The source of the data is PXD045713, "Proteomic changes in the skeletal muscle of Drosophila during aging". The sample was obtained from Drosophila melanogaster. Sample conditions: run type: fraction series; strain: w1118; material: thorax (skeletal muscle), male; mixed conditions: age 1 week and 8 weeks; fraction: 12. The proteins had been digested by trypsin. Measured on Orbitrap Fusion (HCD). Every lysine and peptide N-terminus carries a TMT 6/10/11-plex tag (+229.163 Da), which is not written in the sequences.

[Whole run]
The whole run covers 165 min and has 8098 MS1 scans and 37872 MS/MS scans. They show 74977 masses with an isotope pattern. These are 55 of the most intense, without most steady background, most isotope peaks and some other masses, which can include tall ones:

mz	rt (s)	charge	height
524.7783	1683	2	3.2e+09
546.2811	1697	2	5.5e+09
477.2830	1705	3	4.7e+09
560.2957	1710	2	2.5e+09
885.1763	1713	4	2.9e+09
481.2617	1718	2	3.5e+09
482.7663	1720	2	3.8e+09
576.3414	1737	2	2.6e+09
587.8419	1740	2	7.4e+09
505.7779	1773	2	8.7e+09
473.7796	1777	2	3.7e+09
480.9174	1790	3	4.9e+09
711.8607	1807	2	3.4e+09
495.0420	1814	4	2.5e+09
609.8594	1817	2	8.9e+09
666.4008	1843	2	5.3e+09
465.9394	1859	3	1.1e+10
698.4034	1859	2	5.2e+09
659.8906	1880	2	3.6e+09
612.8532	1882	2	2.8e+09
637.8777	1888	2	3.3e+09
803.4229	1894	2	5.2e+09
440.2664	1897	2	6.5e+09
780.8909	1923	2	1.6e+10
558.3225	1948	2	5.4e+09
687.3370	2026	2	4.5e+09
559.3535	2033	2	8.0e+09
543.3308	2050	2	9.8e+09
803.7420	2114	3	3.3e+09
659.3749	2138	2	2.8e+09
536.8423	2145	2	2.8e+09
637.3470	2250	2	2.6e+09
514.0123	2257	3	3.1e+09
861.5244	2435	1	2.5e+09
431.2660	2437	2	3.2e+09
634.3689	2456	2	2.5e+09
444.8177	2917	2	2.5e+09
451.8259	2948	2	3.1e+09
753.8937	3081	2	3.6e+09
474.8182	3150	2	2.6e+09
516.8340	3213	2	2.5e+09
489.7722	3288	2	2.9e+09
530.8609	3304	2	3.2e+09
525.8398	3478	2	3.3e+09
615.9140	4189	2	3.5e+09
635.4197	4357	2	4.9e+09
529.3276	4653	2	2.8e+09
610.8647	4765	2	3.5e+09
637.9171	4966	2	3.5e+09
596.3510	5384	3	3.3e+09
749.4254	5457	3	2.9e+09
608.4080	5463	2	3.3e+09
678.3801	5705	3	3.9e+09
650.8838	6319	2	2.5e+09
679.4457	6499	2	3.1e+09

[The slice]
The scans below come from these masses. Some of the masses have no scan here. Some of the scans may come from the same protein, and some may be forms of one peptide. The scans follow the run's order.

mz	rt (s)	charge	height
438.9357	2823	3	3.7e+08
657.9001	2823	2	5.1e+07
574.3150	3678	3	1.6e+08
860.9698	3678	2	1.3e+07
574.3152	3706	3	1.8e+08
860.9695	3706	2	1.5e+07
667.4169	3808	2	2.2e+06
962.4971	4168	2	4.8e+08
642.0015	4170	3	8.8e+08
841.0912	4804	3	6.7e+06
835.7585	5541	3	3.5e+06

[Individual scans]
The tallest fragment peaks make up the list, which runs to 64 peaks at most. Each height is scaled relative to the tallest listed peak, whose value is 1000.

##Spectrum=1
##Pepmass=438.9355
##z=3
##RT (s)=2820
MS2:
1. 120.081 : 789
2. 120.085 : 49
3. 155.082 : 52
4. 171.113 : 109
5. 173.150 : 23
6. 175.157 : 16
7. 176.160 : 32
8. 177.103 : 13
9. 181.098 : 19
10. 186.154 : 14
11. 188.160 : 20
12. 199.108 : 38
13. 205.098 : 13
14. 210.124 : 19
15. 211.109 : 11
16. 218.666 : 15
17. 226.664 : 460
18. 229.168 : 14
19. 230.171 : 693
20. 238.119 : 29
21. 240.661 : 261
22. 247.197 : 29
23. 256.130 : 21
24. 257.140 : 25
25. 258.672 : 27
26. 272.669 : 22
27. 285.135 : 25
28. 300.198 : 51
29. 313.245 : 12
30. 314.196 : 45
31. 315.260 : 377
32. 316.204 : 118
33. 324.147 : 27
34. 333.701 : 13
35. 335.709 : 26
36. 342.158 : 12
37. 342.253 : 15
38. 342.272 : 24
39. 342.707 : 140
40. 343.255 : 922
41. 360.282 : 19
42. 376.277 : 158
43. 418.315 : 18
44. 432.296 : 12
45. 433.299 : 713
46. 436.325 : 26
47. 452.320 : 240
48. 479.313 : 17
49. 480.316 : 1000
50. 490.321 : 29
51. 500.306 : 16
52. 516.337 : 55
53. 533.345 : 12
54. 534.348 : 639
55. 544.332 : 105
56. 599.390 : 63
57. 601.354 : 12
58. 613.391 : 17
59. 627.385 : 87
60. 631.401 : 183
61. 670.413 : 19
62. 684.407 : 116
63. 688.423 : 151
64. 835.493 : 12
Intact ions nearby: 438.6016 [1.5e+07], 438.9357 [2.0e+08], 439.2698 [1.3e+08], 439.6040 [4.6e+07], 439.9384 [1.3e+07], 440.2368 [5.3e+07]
Putative peptide: IHFGPTGK
Est. probability: 0.99
From: Myosin heavy chain, muscle (Mhc, P05661)
What each peak is: 120.081: F immonium; 155.082: int GP; 171.113: int PT-CO; 177.103: int FG-CO; 181.098: int PT-H2O; 199.108: int PT; 205.098: int FG; 230.171: cleaved tag; 238.119: int GPT-H2O; 240.661: b2^2; 256.130: int GPT; 257.140: int HF-CO; 258.672: y3-H2O^2; 285.135: int HF; 314.196: b3^2; 315.260: a1; 316.204: y4^2; 333.701: b4-H2O^2; 335.709: y5-H2O^2; 342.158: int HFG; 342.707: b4^2; 343.255: b1; 376.277: y1; 433.299: y2; 452.320: a2; 480.316: b2; 516.337: y3-H2O; 534.348: y3; 599.390: a3; 613.391: y4-H2O; 627.385: b3; 631.401: y4; 670.413: y5-H2O; 684.407: b4; 688.423: y5; 835.493: y6

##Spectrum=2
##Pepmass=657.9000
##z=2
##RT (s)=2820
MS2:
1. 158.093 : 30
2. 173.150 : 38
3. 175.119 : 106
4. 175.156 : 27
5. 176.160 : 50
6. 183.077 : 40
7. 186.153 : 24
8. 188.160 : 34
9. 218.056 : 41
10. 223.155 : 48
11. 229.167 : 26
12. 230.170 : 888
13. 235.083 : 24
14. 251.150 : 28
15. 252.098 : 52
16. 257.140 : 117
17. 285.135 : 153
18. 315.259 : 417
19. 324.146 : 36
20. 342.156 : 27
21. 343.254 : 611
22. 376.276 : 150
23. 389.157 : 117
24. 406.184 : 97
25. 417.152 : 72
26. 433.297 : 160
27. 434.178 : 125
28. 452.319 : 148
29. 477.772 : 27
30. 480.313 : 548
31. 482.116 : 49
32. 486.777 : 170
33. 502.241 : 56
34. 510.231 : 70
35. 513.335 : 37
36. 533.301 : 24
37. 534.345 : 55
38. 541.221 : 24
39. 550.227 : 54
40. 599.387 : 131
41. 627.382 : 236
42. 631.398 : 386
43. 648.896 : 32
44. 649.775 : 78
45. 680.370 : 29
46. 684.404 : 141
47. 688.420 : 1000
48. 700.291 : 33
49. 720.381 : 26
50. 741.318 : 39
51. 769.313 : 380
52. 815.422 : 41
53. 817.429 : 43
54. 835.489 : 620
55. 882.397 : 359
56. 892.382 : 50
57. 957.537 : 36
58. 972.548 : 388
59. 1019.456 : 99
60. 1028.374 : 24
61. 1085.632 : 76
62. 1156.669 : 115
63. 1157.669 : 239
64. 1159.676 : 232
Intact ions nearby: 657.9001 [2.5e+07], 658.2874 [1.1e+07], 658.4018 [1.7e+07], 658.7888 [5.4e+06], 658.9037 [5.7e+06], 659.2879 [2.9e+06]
The same neutral mass as scan 1, in a different charge state and at about the same time. The peaks in common include scan 1's b3, b4, y1, y2, y3, y4, y5 and y6.
Putative peptide: IHFGPTGK
Est. probability: 0.99
From: Myosin heavy chain, muscle (Mhc, P05661)
What each peak is: 230.170: cleaved tag; 257.140: int HF-CO; 285.135: int HF; 315.259: a1; 342.156: int HFG; 343.254: b1; 376.276: y1; 433.297: y2; 452.319: a2; 477.772: y7-H2O^2; 480.313: b2; 486.777: y7^2; 534.345: y3; 599.387: a3; 627.382: b3; 631.398: y4; 648.896: precursor-H2O^2; 684.404: b4; 688.420: y5; 835.489: y6; 972.548: y7

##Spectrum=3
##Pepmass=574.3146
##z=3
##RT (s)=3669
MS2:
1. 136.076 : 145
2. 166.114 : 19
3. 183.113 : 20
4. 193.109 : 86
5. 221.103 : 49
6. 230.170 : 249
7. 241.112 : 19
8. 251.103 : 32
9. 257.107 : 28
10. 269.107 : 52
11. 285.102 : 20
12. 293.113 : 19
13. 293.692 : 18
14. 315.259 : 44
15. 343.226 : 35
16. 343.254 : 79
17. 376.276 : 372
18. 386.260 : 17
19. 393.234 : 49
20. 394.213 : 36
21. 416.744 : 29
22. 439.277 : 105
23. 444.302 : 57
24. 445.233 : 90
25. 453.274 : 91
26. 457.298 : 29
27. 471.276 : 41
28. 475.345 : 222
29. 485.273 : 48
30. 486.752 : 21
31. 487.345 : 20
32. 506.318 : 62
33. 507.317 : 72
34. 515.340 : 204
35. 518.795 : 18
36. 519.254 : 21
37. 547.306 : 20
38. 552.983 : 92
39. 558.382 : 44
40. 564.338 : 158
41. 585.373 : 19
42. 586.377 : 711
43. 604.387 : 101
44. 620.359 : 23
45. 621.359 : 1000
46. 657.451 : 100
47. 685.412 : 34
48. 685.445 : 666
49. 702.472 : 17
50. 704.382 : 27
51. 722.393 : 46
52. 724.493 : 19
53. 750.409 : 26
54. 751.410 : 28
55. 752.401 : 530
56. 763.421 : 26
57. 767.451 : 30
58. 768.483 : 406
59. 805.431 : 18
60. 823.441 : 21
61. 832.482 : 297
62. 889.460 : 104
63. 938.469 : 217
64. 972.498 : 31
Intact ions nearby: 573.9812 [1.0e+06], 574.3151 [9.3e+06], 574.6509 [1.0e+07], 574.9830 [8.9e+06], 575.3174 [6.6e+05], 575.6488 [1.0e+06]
Putative peptide: ITAAVM(+15.99)HMGGMK
Est. probability: 0.99
From: Myosin heavy chain, muscle (Mhc, P05661)
What each peak is: 230.170: cleaved tag; 241.112: int HM-CO; 257.107: int M(+15.99)H-CO; 269.107: int HM; 285.102: int M(+15.99)H; 315.259: a1; 343.254: b1; 376.276: y1; 444.302: b2; 445.233: y6^2; 485.273: b7^2; 487.345: a3; 507.317: y2; 515.340: b3; 547.306: y3-NH3; 552.983: precursor-CH4SO^3; 558.382: a4; 564.338: y3; 586.377: b4; 621.359: y4; 657.451: a5; 685.445: b5; 752.401: y5; 768.483: b6-CH4SO; 832.482: b6; 889.460: y6; 972.498: y7-CH4SO

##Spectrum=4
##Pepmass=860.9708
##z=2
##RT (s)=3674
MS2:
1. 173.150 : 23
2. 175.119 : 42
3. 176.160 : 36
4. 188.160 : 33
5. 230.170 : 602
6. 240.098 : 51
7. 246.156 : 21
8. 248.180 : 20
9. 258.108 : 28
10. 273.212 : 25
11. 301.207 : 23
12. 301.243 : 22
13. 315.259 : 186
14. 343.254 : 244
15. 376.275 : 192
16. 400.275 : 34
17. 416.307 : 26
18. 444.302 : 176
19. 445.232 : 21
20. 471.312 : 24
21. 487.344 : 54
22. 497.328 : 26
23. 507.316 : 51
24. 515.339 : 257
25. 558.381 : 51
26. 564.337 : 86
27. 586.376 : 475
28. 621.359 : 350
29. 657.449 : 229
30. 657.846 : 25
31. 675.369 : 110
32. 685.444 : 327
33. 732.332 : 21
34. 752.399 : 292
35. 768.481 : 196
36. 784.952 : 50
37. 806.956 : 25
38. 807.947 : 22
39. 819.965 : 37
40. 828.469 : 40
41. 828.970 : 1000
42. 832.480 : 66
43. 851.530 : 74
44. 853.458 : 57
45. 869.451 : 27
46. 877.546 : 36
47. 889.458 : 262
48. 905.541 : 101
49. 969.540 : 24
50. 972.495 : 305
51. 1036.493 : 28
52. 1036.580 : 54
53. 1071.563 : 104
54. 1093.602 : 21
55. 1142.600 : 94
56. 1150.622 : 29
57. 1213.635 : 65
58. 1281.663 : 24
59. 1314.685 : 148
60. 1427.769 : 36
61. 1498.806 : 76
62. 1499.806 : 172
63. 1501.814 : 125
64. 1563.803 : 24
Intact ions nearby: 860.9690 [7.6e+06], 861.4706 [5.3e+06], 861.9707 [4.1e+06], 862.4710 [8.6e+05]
Same neutral mass as scan 3, at another charge and at about the same time. The peaks in common include that scan's b6, y1, y2, y3, y4, y5, y6 and y6^2.
Putative peptide: ITAAVM(+15.99)HMGGMK
Est. probability: 0.99
From: Myosin heavy chain, muscle (Mhc, P05661)
What each peak is: 230.170: cleaved tag; 315.259: a1; 343.254: b1; 376.275: y1; 416.307: a2; 444.302: b2; 445.232: y6^2; 487.344: a3; 497.328: b3-H2O; 507.316: y2; 515.339: b3; 558.381: a4; 564.337: y3; 586.376: b4; 621.359: y4; 657.449: a5; 685.444: b5; 752.399: y5; 768.481: b6-CH4SO; 828.970: precursor-CH4SO^2; 832.480: b6; 889.458: y6; 905.541: b7-CH4SO; 969.540: b7; 972.495: y7-CH4SO; 1036.493: y7; 1036.580: b8-CH4SO; 1071.563: y8-CH4SO; 1093.602: b9-CH4SO; 1142.600: y9-CH4SO; 1150.622: b10-CH4SO; 1213.635: y10-CH4SO; 1281.663: b11-CH4SO; 1314.685: y11-CH4SO

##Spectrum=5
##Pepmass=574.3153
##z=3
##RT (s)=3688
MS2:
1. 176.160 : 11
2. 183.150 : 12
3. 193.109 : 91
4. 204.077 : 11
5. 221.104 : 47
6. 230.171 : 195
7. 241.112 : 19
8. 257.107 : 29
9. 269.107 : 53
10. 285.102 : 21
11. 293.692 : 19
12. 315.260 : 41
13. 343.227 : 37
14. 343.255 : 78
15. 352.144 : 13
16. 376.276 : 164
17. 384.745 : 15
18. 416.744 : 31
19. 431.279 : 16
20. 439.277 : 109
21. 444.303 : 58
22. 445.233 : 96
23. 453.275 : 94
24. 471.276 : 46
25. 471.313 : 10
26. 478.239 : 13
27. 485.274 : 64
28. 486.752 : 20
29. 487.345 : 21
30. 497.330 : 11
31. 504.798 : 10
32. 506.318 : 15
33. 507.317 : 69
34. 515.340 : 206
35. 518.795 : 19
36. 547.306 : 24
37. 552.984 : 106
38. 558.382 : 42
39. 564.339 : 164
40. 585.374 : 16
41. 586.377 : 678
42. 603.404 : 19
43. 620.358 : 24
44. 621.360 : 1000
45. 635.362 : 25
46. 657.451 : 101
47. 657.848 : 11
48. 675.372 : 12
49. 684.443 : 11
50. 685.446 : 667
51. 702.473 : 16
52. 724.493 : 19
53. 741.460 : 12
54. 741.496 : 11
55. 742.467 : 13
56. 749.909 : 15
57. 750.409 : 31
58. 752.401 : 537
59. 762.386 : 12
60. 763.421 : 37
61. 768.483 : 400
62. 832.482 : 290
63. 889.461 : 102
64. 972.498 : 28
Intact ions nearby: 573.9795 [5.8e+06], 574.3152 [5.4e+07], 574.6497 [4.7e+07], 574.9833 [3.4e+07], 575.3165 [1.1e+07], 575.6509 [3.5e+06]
The same precursor as scan 3 and at about the same time. The peaks in common include that scan's b7^2, y1, y2, y3, y4, y5, y6 and y6^2.
Putative peptide: ITAAVM(+15.99)HMGGMK
Est. probability: 0.99
From: Myosin heavy chain, muscle (Mhc, P05661)
What each peak is: 230.171: cleaved tag; 241.112: int HM-CO; 257.107: int M(+15.99)H-CO; 269.107: int HM; 285.102: int M(+15.99)H; 315.260: a1; 343.255: b1; 376.276: y1; 444.303: b2; 445.233: y6^2; 485.274: b7^2; 487.345: a3; 497.330: b3-H2O; 507.317: y2; 515.340: b3; 547.306: y3-NH3; 552.984: precursor-CH4SO^3; 558.382: a4; 564.339: y3; 586.377: b4; 621.360: y4; 657.451: a5; 685.446: b5; 752.401: y5; 768.483: b6-CH4SO; 832.482: b6; 889.461: y6; 972.498: y7-CH4SO

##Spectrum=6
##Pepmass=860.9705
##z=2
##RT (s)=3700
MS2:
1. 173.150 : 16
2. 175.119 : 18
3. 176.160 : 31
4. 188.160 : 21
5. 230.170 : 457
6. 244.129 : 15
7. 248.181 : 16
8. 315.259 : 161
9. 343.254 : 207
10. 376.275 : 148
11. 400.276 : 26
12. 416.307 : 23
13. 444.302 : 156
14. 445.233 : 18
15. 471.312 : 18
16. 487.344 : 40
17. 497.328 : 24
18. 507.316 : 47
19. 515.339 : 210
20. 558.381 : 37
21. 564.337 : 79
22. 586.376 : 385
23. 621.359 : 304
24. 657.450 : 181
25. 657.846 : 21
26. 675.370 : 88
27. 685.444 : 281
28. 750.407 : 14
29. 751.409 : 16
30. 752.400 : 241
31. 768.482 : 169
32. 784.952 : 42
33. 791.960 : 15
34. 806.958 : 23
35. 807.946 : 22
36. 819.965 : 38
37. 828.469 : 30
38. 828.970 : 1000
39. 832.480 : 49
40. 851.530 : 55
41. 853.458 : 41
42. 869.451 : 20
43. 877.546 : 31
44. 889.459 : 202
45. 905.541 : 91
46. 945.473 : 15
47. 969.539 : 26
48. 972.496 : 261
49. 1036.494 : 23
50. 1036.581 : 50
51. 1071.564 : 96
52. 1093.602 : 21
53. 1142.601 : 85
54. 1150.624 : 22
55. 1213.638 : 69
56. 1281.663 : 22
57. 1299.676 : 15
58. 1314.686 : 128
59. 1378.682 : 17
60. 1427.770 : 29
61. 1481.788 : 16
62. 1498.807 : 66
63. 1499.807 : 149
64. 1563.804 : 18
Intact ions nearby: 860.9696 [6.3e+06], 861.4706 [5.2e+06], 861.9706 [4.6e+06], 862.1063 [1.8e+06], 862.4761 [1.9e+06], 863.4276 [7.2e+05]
The same precursor as scan 4 and at about the same time. Recurring here: scan 4's y1, y2, y3, y4, y5, y6, y6^2 and y7.
Putative peptide: ITAAVM(+15.99)HMGGMK
Est. probability: 0.99
From: Myosin heavy chain, muscle (Mhc, P05661)
What each peak is: 230.170: cleaved tag; 244.129: int TAA; 315.259: a1; 343.254: b1; 376.275: y1; 416.307: a2; 444.302: b2; 445.233: y6^2; 487.344: a3; 497.328: b3-H2O; 507.316: y2; 515.339: b3; 558.381: a4; 564.337: y3; 586.376: b4; 621.359: y4; 657.450: a5; 685.444: b5; 752.400: y5; 768.482: b6-CH4SO; 828.970: precursor-CH4SO^2; 832.480: b6; 889.459: y6; 905.541: b7-CH4SO; 969.539: b7; 972.496: y7-CH4SO; 1036.494: y7; 1036.581: b8-CH4SO; 1071.564: y8-CH4SO; 1093.602: b9-CH4SO; 1142.601: y9-CH4SO; 1150.624: b10-CH4SO; 1213.638: y10-CH4SO; 1281.663: b11-CH4SO; 1314.686: y11-CH4SO; 1378.682: y11

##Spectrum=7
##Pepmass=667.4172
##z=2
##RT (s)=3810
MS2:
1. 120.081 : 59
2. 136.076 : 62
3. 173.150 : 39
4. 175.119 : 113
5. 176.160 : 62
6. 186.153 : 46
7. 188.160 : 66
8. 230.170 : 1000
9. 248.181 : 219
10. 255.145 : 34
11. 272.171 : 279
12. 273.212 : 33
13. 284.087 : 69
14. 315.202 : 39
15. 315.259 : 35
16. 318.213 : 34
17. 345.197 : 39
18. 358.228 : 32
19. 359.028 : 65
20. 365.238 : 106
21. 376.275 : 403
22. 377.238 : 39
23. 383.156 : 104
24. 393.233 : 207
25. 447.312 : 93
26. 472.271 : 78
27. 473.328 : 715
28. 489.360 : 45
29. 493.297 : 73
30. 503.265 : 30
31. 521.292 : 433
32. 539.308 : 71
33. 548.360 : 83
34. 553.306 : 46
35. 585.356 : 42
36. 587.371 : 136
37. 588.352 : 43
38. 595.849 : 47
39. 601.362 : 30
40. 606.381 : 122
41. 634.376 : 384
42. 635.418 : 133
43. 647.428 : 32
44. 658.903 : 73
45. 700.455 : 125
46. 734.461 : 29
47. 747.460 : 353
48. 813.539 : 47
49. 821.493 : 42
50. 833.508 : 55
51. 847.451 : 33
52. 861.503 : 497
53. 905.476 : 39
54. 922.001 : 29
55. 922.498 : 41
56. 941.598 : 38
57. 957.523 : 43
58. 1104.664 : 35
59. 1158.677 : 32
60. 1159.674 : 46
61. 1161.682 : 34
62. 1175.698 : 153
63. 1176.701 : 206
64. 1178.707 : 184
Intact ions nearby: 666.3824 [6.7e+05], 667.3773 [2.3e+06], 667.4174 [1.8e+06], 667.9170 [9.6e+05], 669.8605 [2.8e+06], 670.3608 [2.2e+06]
Putative peptide: YQILNPK
Est. probability: 0.99
From: a variant or close relative of Myosin heavy chain, muscle (Mhc, P05661)
What each peak is: 136.076: Y immonium; 230.170: cleaved tag; 365.238: a1; 376.275: y1; 393.233: b1; 473.328: y2; 493.297: a2; 521.292: b2; 587.371: y3; 606.381: a3; 634.376: b3; 658.903: precursor-NH3^2; 700.455: y4; 747.460: b4; 813.539: y5; 833.508: a5; 861.503: b5; 941.598: y6

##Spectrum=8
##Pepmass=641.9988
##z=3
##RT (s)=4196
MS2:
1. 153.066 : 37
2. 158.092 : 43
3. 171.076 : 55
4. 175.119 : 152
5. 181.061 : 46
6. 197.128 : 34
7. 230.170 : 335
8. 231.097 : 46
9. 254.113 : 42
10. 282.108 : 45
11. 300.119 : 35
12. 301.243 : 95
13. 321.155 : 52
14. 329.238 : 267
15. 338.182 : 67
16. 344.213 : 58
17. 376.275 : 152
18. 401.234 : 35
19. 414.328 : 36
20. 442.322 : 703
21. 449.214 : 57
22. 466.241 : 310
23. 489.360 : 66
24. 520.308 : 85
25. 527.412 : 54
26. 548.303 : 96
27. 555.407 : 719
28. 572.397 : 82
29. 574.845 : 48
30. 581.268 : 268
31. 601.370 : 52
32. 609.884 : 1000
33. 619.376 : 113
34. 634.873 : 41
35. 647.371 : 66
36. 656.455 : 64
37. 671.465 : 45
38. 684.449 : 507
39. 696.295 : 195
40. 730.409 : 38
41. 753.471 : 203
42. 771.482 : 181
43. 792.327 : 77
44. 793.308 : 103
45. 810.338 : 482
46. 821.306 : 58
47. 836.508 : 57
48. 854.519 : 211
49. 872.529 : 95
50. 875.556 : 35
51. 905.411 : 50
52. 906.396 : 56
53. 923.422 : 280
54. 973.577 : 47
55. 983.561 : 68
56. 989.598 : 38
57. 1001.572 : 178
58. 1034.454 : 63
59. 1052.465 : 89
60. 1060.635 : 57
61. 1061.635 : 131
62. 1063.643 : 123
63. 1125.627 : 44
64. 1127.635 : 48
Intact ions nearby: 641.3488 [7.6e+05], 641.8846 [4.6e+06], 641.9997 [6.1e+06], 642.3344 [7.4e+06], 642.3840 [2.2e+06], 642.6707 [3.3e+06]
Putative peptide: VLIESTELNDDQYR
Est. probability: 0.99
From: a variant or close relative of Myosin heavy chain, muscle (Mhc, P05661)
What each peak is: 158.092: y1-NH3; 175.119: y1; 230.170: cleaved tag; 231.097: int TE; 301.243: a1; 321.155: y2-NH3; 329.238: b1; 338.182: y2; 414.328: a2; 442.322: b2; 449.214: y3-NH3; 466.241: y3; 527.412: a3; 555.407: b3; 581.268: y4; 656.455: a4; 684.449: b4; 696.295: y5; 753.471: b5-H2O; 771.482: b5; 792.327: y6-H2O; 793.308: y6-NH3; 810.338: y6; 854.519: b6-H2O; 872.529: b6; 905.411: y7-H2O; 906.396: y7-NH3; 923.422: y7; 973.577: a7; 983.561: b7-H2O; 1001.572: b7; 1034.454: y8-H2O; 1052.465: y8

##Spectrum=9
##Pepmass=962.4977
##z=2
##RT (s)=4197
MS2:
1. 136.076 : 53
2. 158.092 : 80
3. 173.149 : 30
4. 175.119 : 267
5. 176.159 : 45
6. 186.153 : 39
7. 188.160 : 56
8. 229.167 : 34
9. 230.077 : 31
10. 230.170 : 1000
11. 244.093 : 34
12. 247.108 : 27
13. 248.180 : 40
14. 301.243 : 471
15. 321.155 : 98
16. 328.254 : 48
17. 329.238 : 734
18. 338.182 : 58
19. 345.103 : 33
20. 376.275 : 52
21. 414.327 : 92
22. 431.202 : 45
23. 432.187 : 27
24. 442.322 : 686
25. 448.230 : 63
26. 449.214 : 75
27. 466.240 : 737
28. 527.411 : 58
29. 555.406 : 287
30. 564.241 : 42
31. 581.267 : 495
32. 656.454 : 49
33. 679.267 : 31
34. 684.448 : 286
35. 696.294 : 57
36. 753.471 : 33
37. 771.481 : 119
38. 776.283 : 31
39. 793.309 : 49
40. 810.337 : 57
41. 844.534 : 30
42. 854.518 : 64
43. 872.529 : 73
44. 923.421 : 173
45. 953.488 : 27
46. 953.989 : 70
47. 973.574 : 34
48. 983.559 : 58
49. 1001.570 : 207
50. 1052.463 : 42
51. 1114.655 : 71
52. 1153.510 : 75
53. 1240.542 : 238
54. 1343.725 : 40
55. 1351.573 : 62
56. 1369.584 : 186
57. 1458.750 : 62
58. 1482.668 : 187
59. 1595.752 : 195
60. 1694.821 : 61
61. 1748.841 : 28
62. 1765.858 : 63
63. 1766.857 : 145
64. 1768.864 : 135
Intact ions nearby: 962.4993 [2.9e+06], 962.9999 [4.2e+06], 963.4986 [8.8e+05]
Same neutral mass as scan 8, in a different charge state and at about the same time. Recurring here: scan 8's y1, y2, y3, y4, y5, y6, y7 and y8.
Putative peptide: VLIESTELNDDQYR
Est. probability: 0.99
From: a variant or close relative of Myosin heavy chain, muscle (Mhc, P05661)
What each peak is: 136.076: Y immonium; 158.092: y1-NH3; 175.119: y1; 230.077: int ND; 230.170: cleaved tag; 244.093: int DQ; 301.243: a1; 321.155: y2-NH3; 329.238: b1; 338.182: y2; 345.103: int NDD; 414.327: a2; 442.322: b2; 448.230: y3-H2O; 449.214: y3-NH3; 466.240: y3; 527.411: a3; 555.406: b3; 564.241: y4-NH3; 581.267: y4; 656.454: a4; 679.267: y5-NH3; 684.448: b4; 696.294: y5; 753.471: b5-H2O; 771.481: b5; 793.309: y6-NH3; 810.337: y6; 844.534: a6; 854.518: b6-H2O; 872.529: b6; 923.421: y7; 953.488: precursor-H2O^2; 953.989: precursor-NH3^2; 973.574: a7; 983.559: b7-H2O; 1001.570: b7; 1052.463: y8; 1114.655: b8; 1153.510: y9; 1240.542: y10; 1343.725: b10; 1351.573: y11-H2O; 1369.584: y11; 1458.750: b11; 1482.668: y12; 1595.752: y13

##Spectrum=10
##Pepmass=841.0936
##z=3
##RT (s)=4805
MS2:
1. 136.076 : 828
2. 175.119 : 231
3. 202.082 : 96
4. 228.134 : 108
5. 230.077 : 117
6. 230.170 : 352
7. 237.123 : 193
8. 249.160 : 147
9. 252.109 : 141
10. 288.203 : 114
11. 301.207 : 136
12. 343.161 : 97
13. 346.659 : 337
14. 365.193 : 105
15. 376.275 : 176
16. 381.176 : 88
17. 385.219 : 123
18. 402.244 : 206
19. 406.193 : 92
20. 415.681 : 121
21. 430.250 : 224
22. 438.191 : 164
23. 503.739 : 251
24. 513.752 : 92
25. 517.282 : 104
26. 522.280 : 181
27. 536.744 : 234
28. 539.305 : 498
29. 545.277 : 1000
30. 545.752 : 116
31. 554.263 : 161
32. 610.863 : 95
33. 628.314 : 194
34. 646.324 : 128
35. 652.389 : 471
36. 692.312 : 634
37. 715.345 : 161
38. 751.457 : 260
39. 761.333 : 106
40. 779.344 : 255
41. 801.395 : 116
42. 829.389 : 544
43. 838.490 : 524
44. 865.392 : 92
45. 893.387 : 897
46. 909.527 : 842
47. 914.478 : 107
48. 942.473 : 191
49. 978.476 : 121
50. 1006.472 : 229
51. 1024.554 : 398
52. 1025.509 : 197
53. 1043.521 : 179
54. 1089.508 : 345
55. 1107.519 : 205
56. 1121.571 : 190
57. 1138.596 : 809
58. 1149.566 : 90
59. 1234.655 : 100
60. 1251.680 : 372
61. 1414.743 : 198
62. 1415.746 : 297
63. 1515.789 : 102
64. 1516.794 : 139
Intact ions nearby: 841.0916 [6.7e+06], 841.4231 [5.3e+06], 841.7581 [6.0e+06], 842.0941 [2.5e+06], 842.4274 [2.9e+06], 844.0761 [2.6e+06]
Putative peptide: AEDM(+15.99)SNLTYLNDASVLHNLR
Est. probability: 0.99
From: a variant or close relative of Myosin heavy chain, muscle (Mhc, P05661)
What each peak is: 136.076: Y immonium; 175.119: y1; 202.082: int SN; 228.134: int NL; 230.077: int ND; 230.170: cleaved tag; 252.109: int HN; 288.203: y2; 301.207: b1; 343.161: int LND; 365.193: int LHN; 385.219: y3-NH3; 402.244: y3; 430.250: b2; 517.282: a3; 522.280: y4-NH3; 539.305: y4; 545.277: b3; 628.314: b4-CH4SO; 652.389: y5; 692.312: b4; 715.345: b5-CH4SO; 751.457: y6; 761.333: b5-H2O; 779.344: b5; 829.389: b6-CH4SO; 838.490: y7; 865.392: a6; 893.387: b6; 909.527: y8; 942.473: b7-CH4SO; 978.476: a7; 1006.472: b7; 1024.554: y9; 1043.521: b8-CH4SO; 1089.508: b8-H2O; 1107.519: b8; 1121.571: y10-NH3; 1138.596: y10; 1234.655: y11-NH3; 1251.680: y11; 1414.743: y12; 1415.746: y12 M+1; 1515.789: y13; 1516.794: y13 M+1

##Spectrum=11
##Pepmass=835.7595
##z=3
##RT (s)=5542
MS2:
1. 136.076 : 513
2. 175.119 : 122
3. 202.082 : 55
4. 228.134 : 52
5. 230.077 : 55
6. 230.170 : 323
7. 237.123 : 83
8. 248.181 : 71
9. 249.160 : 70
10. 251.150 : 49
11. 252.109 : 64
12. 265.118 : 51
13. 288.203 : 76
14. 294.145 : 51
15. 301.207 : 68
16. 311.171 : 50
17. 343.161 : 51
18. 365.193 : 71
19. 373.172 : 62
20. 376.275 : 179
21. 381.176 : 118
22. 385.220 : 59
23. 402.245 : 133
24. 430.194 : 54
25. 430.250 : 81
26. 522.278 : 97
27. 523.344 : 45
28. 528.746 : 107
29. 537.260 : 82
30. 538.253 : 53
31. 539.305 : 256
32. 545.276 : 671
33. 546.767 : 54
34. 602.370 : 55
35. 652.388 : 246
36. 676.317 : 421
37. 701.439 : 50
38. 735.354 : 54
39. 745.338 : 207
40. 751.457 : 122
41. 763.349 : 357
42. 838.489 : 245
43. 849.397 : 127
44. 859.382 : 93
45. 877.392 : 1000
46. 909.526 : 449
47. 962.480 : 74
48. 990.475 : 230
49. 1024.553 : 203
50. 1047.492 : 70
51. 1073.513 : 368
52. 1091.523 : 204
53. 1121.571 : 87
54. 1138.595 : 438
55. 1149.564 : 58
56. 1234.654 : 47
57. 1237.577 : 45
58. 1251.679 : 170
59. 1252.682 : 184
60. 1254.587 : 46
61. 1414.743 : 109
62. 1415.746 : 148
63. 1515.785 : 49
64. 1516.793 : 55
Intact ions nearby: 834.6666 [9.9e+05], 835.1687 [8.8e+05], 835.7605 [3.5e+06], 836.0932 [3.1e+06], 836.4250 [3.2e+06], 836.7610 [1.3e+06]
Relative to scan 10, this peptide measures about 16.00 Da lighter. Recurring here: that scan's y6, y7, y8, y9, y10, y11, y12 and y13. Shifted by that mass: that scan's b4 to 676.317, b5 to 763.349, b6 to 877.392, b7 to 990.475, b8 to 1091.523.
Putative peptide: AEDMSNLTYLNDASVLHNLR
Est. probability: 0.99
From: a variant or close relative of Myosin heavy chain, muscle (Mhc, P05661)
What each peak is: 136.076: Y immonium; 175.119: y1; 202.082: int SN; 228.134: int NL; 230.077: int ND; 230.170: cleaved tag; 237.123: int TY-CO; 251.150: int LH; 252.109: int HN; 265.118: int TY; 288.203: y2; 301.207: b1; 343.161: int LND; 365.193: int LHN; 373.172: int DASV; 385.220: y3-NH3; 402.245: y3; 430.250: b2; 522.278: y4-NH3; 539.305: y4; 545.276: b3; 652.388: y5; 676.317: b4; 735.354: a5; 745.338: b5-H2O; 751.457: y6; 763.349: b5; 838.489: y7; 849.397: a6; 859.382: b6-H2O; 877.392: b6; 909.526: y8; 962.480: a7; 990.475: b7; 1024.553: y9; 1073.513: b8-H2O; 1091.523: b8; 1121.571: y10-NH3; 1138.595: y10; 1234.654: y11-NH3; 1251.679: y11; 1252.682: y11 M+1; 1254.587: b9; 1414.743: y12; 1415.746: y12 M+1; 1515.785: y13; 1516.793: y13 M+1

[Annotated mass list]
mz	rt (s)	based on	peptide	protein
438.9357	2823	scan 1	IHFGPTGK	Mhc
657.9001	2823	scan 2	IHFGPTGK	Mhc
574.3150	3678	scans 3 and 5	ITAAVM(+15.99)HMGGMK	Mhc
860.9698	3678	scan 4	ITAAVM(+15.99)HMGGMK	Mhc
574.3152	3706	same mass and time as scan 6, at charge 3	ITAAVM(+15.99)HMGGMK	Mhc
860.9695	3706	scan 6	ITAAVM(+15.99)HMGGMK	Mhc
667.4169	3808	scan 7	YQILNPK	a variant or close relative of Mhc
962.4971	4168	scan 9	VLIESTELNDDQYR	a variant or close relative of Mhc
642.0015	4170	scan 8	VLIESTELNDDQYR	a variant or close relative of Mhc
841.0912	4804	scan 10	AEDM(+15.99)SNLTYLNDASVLHNLR	a variant or close relative of Mhc
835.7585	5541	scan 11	AEDMSNLTYLNDASVLHNLR	a variant or close relative of Mhc

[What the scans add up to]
- Scans 1, 2, 3, 4, 5, 6, 7, 8, 9, 10 and 11: 5 peptides of Myosin heavy chain, muscle (Mhc, P05661) or of its close relatives.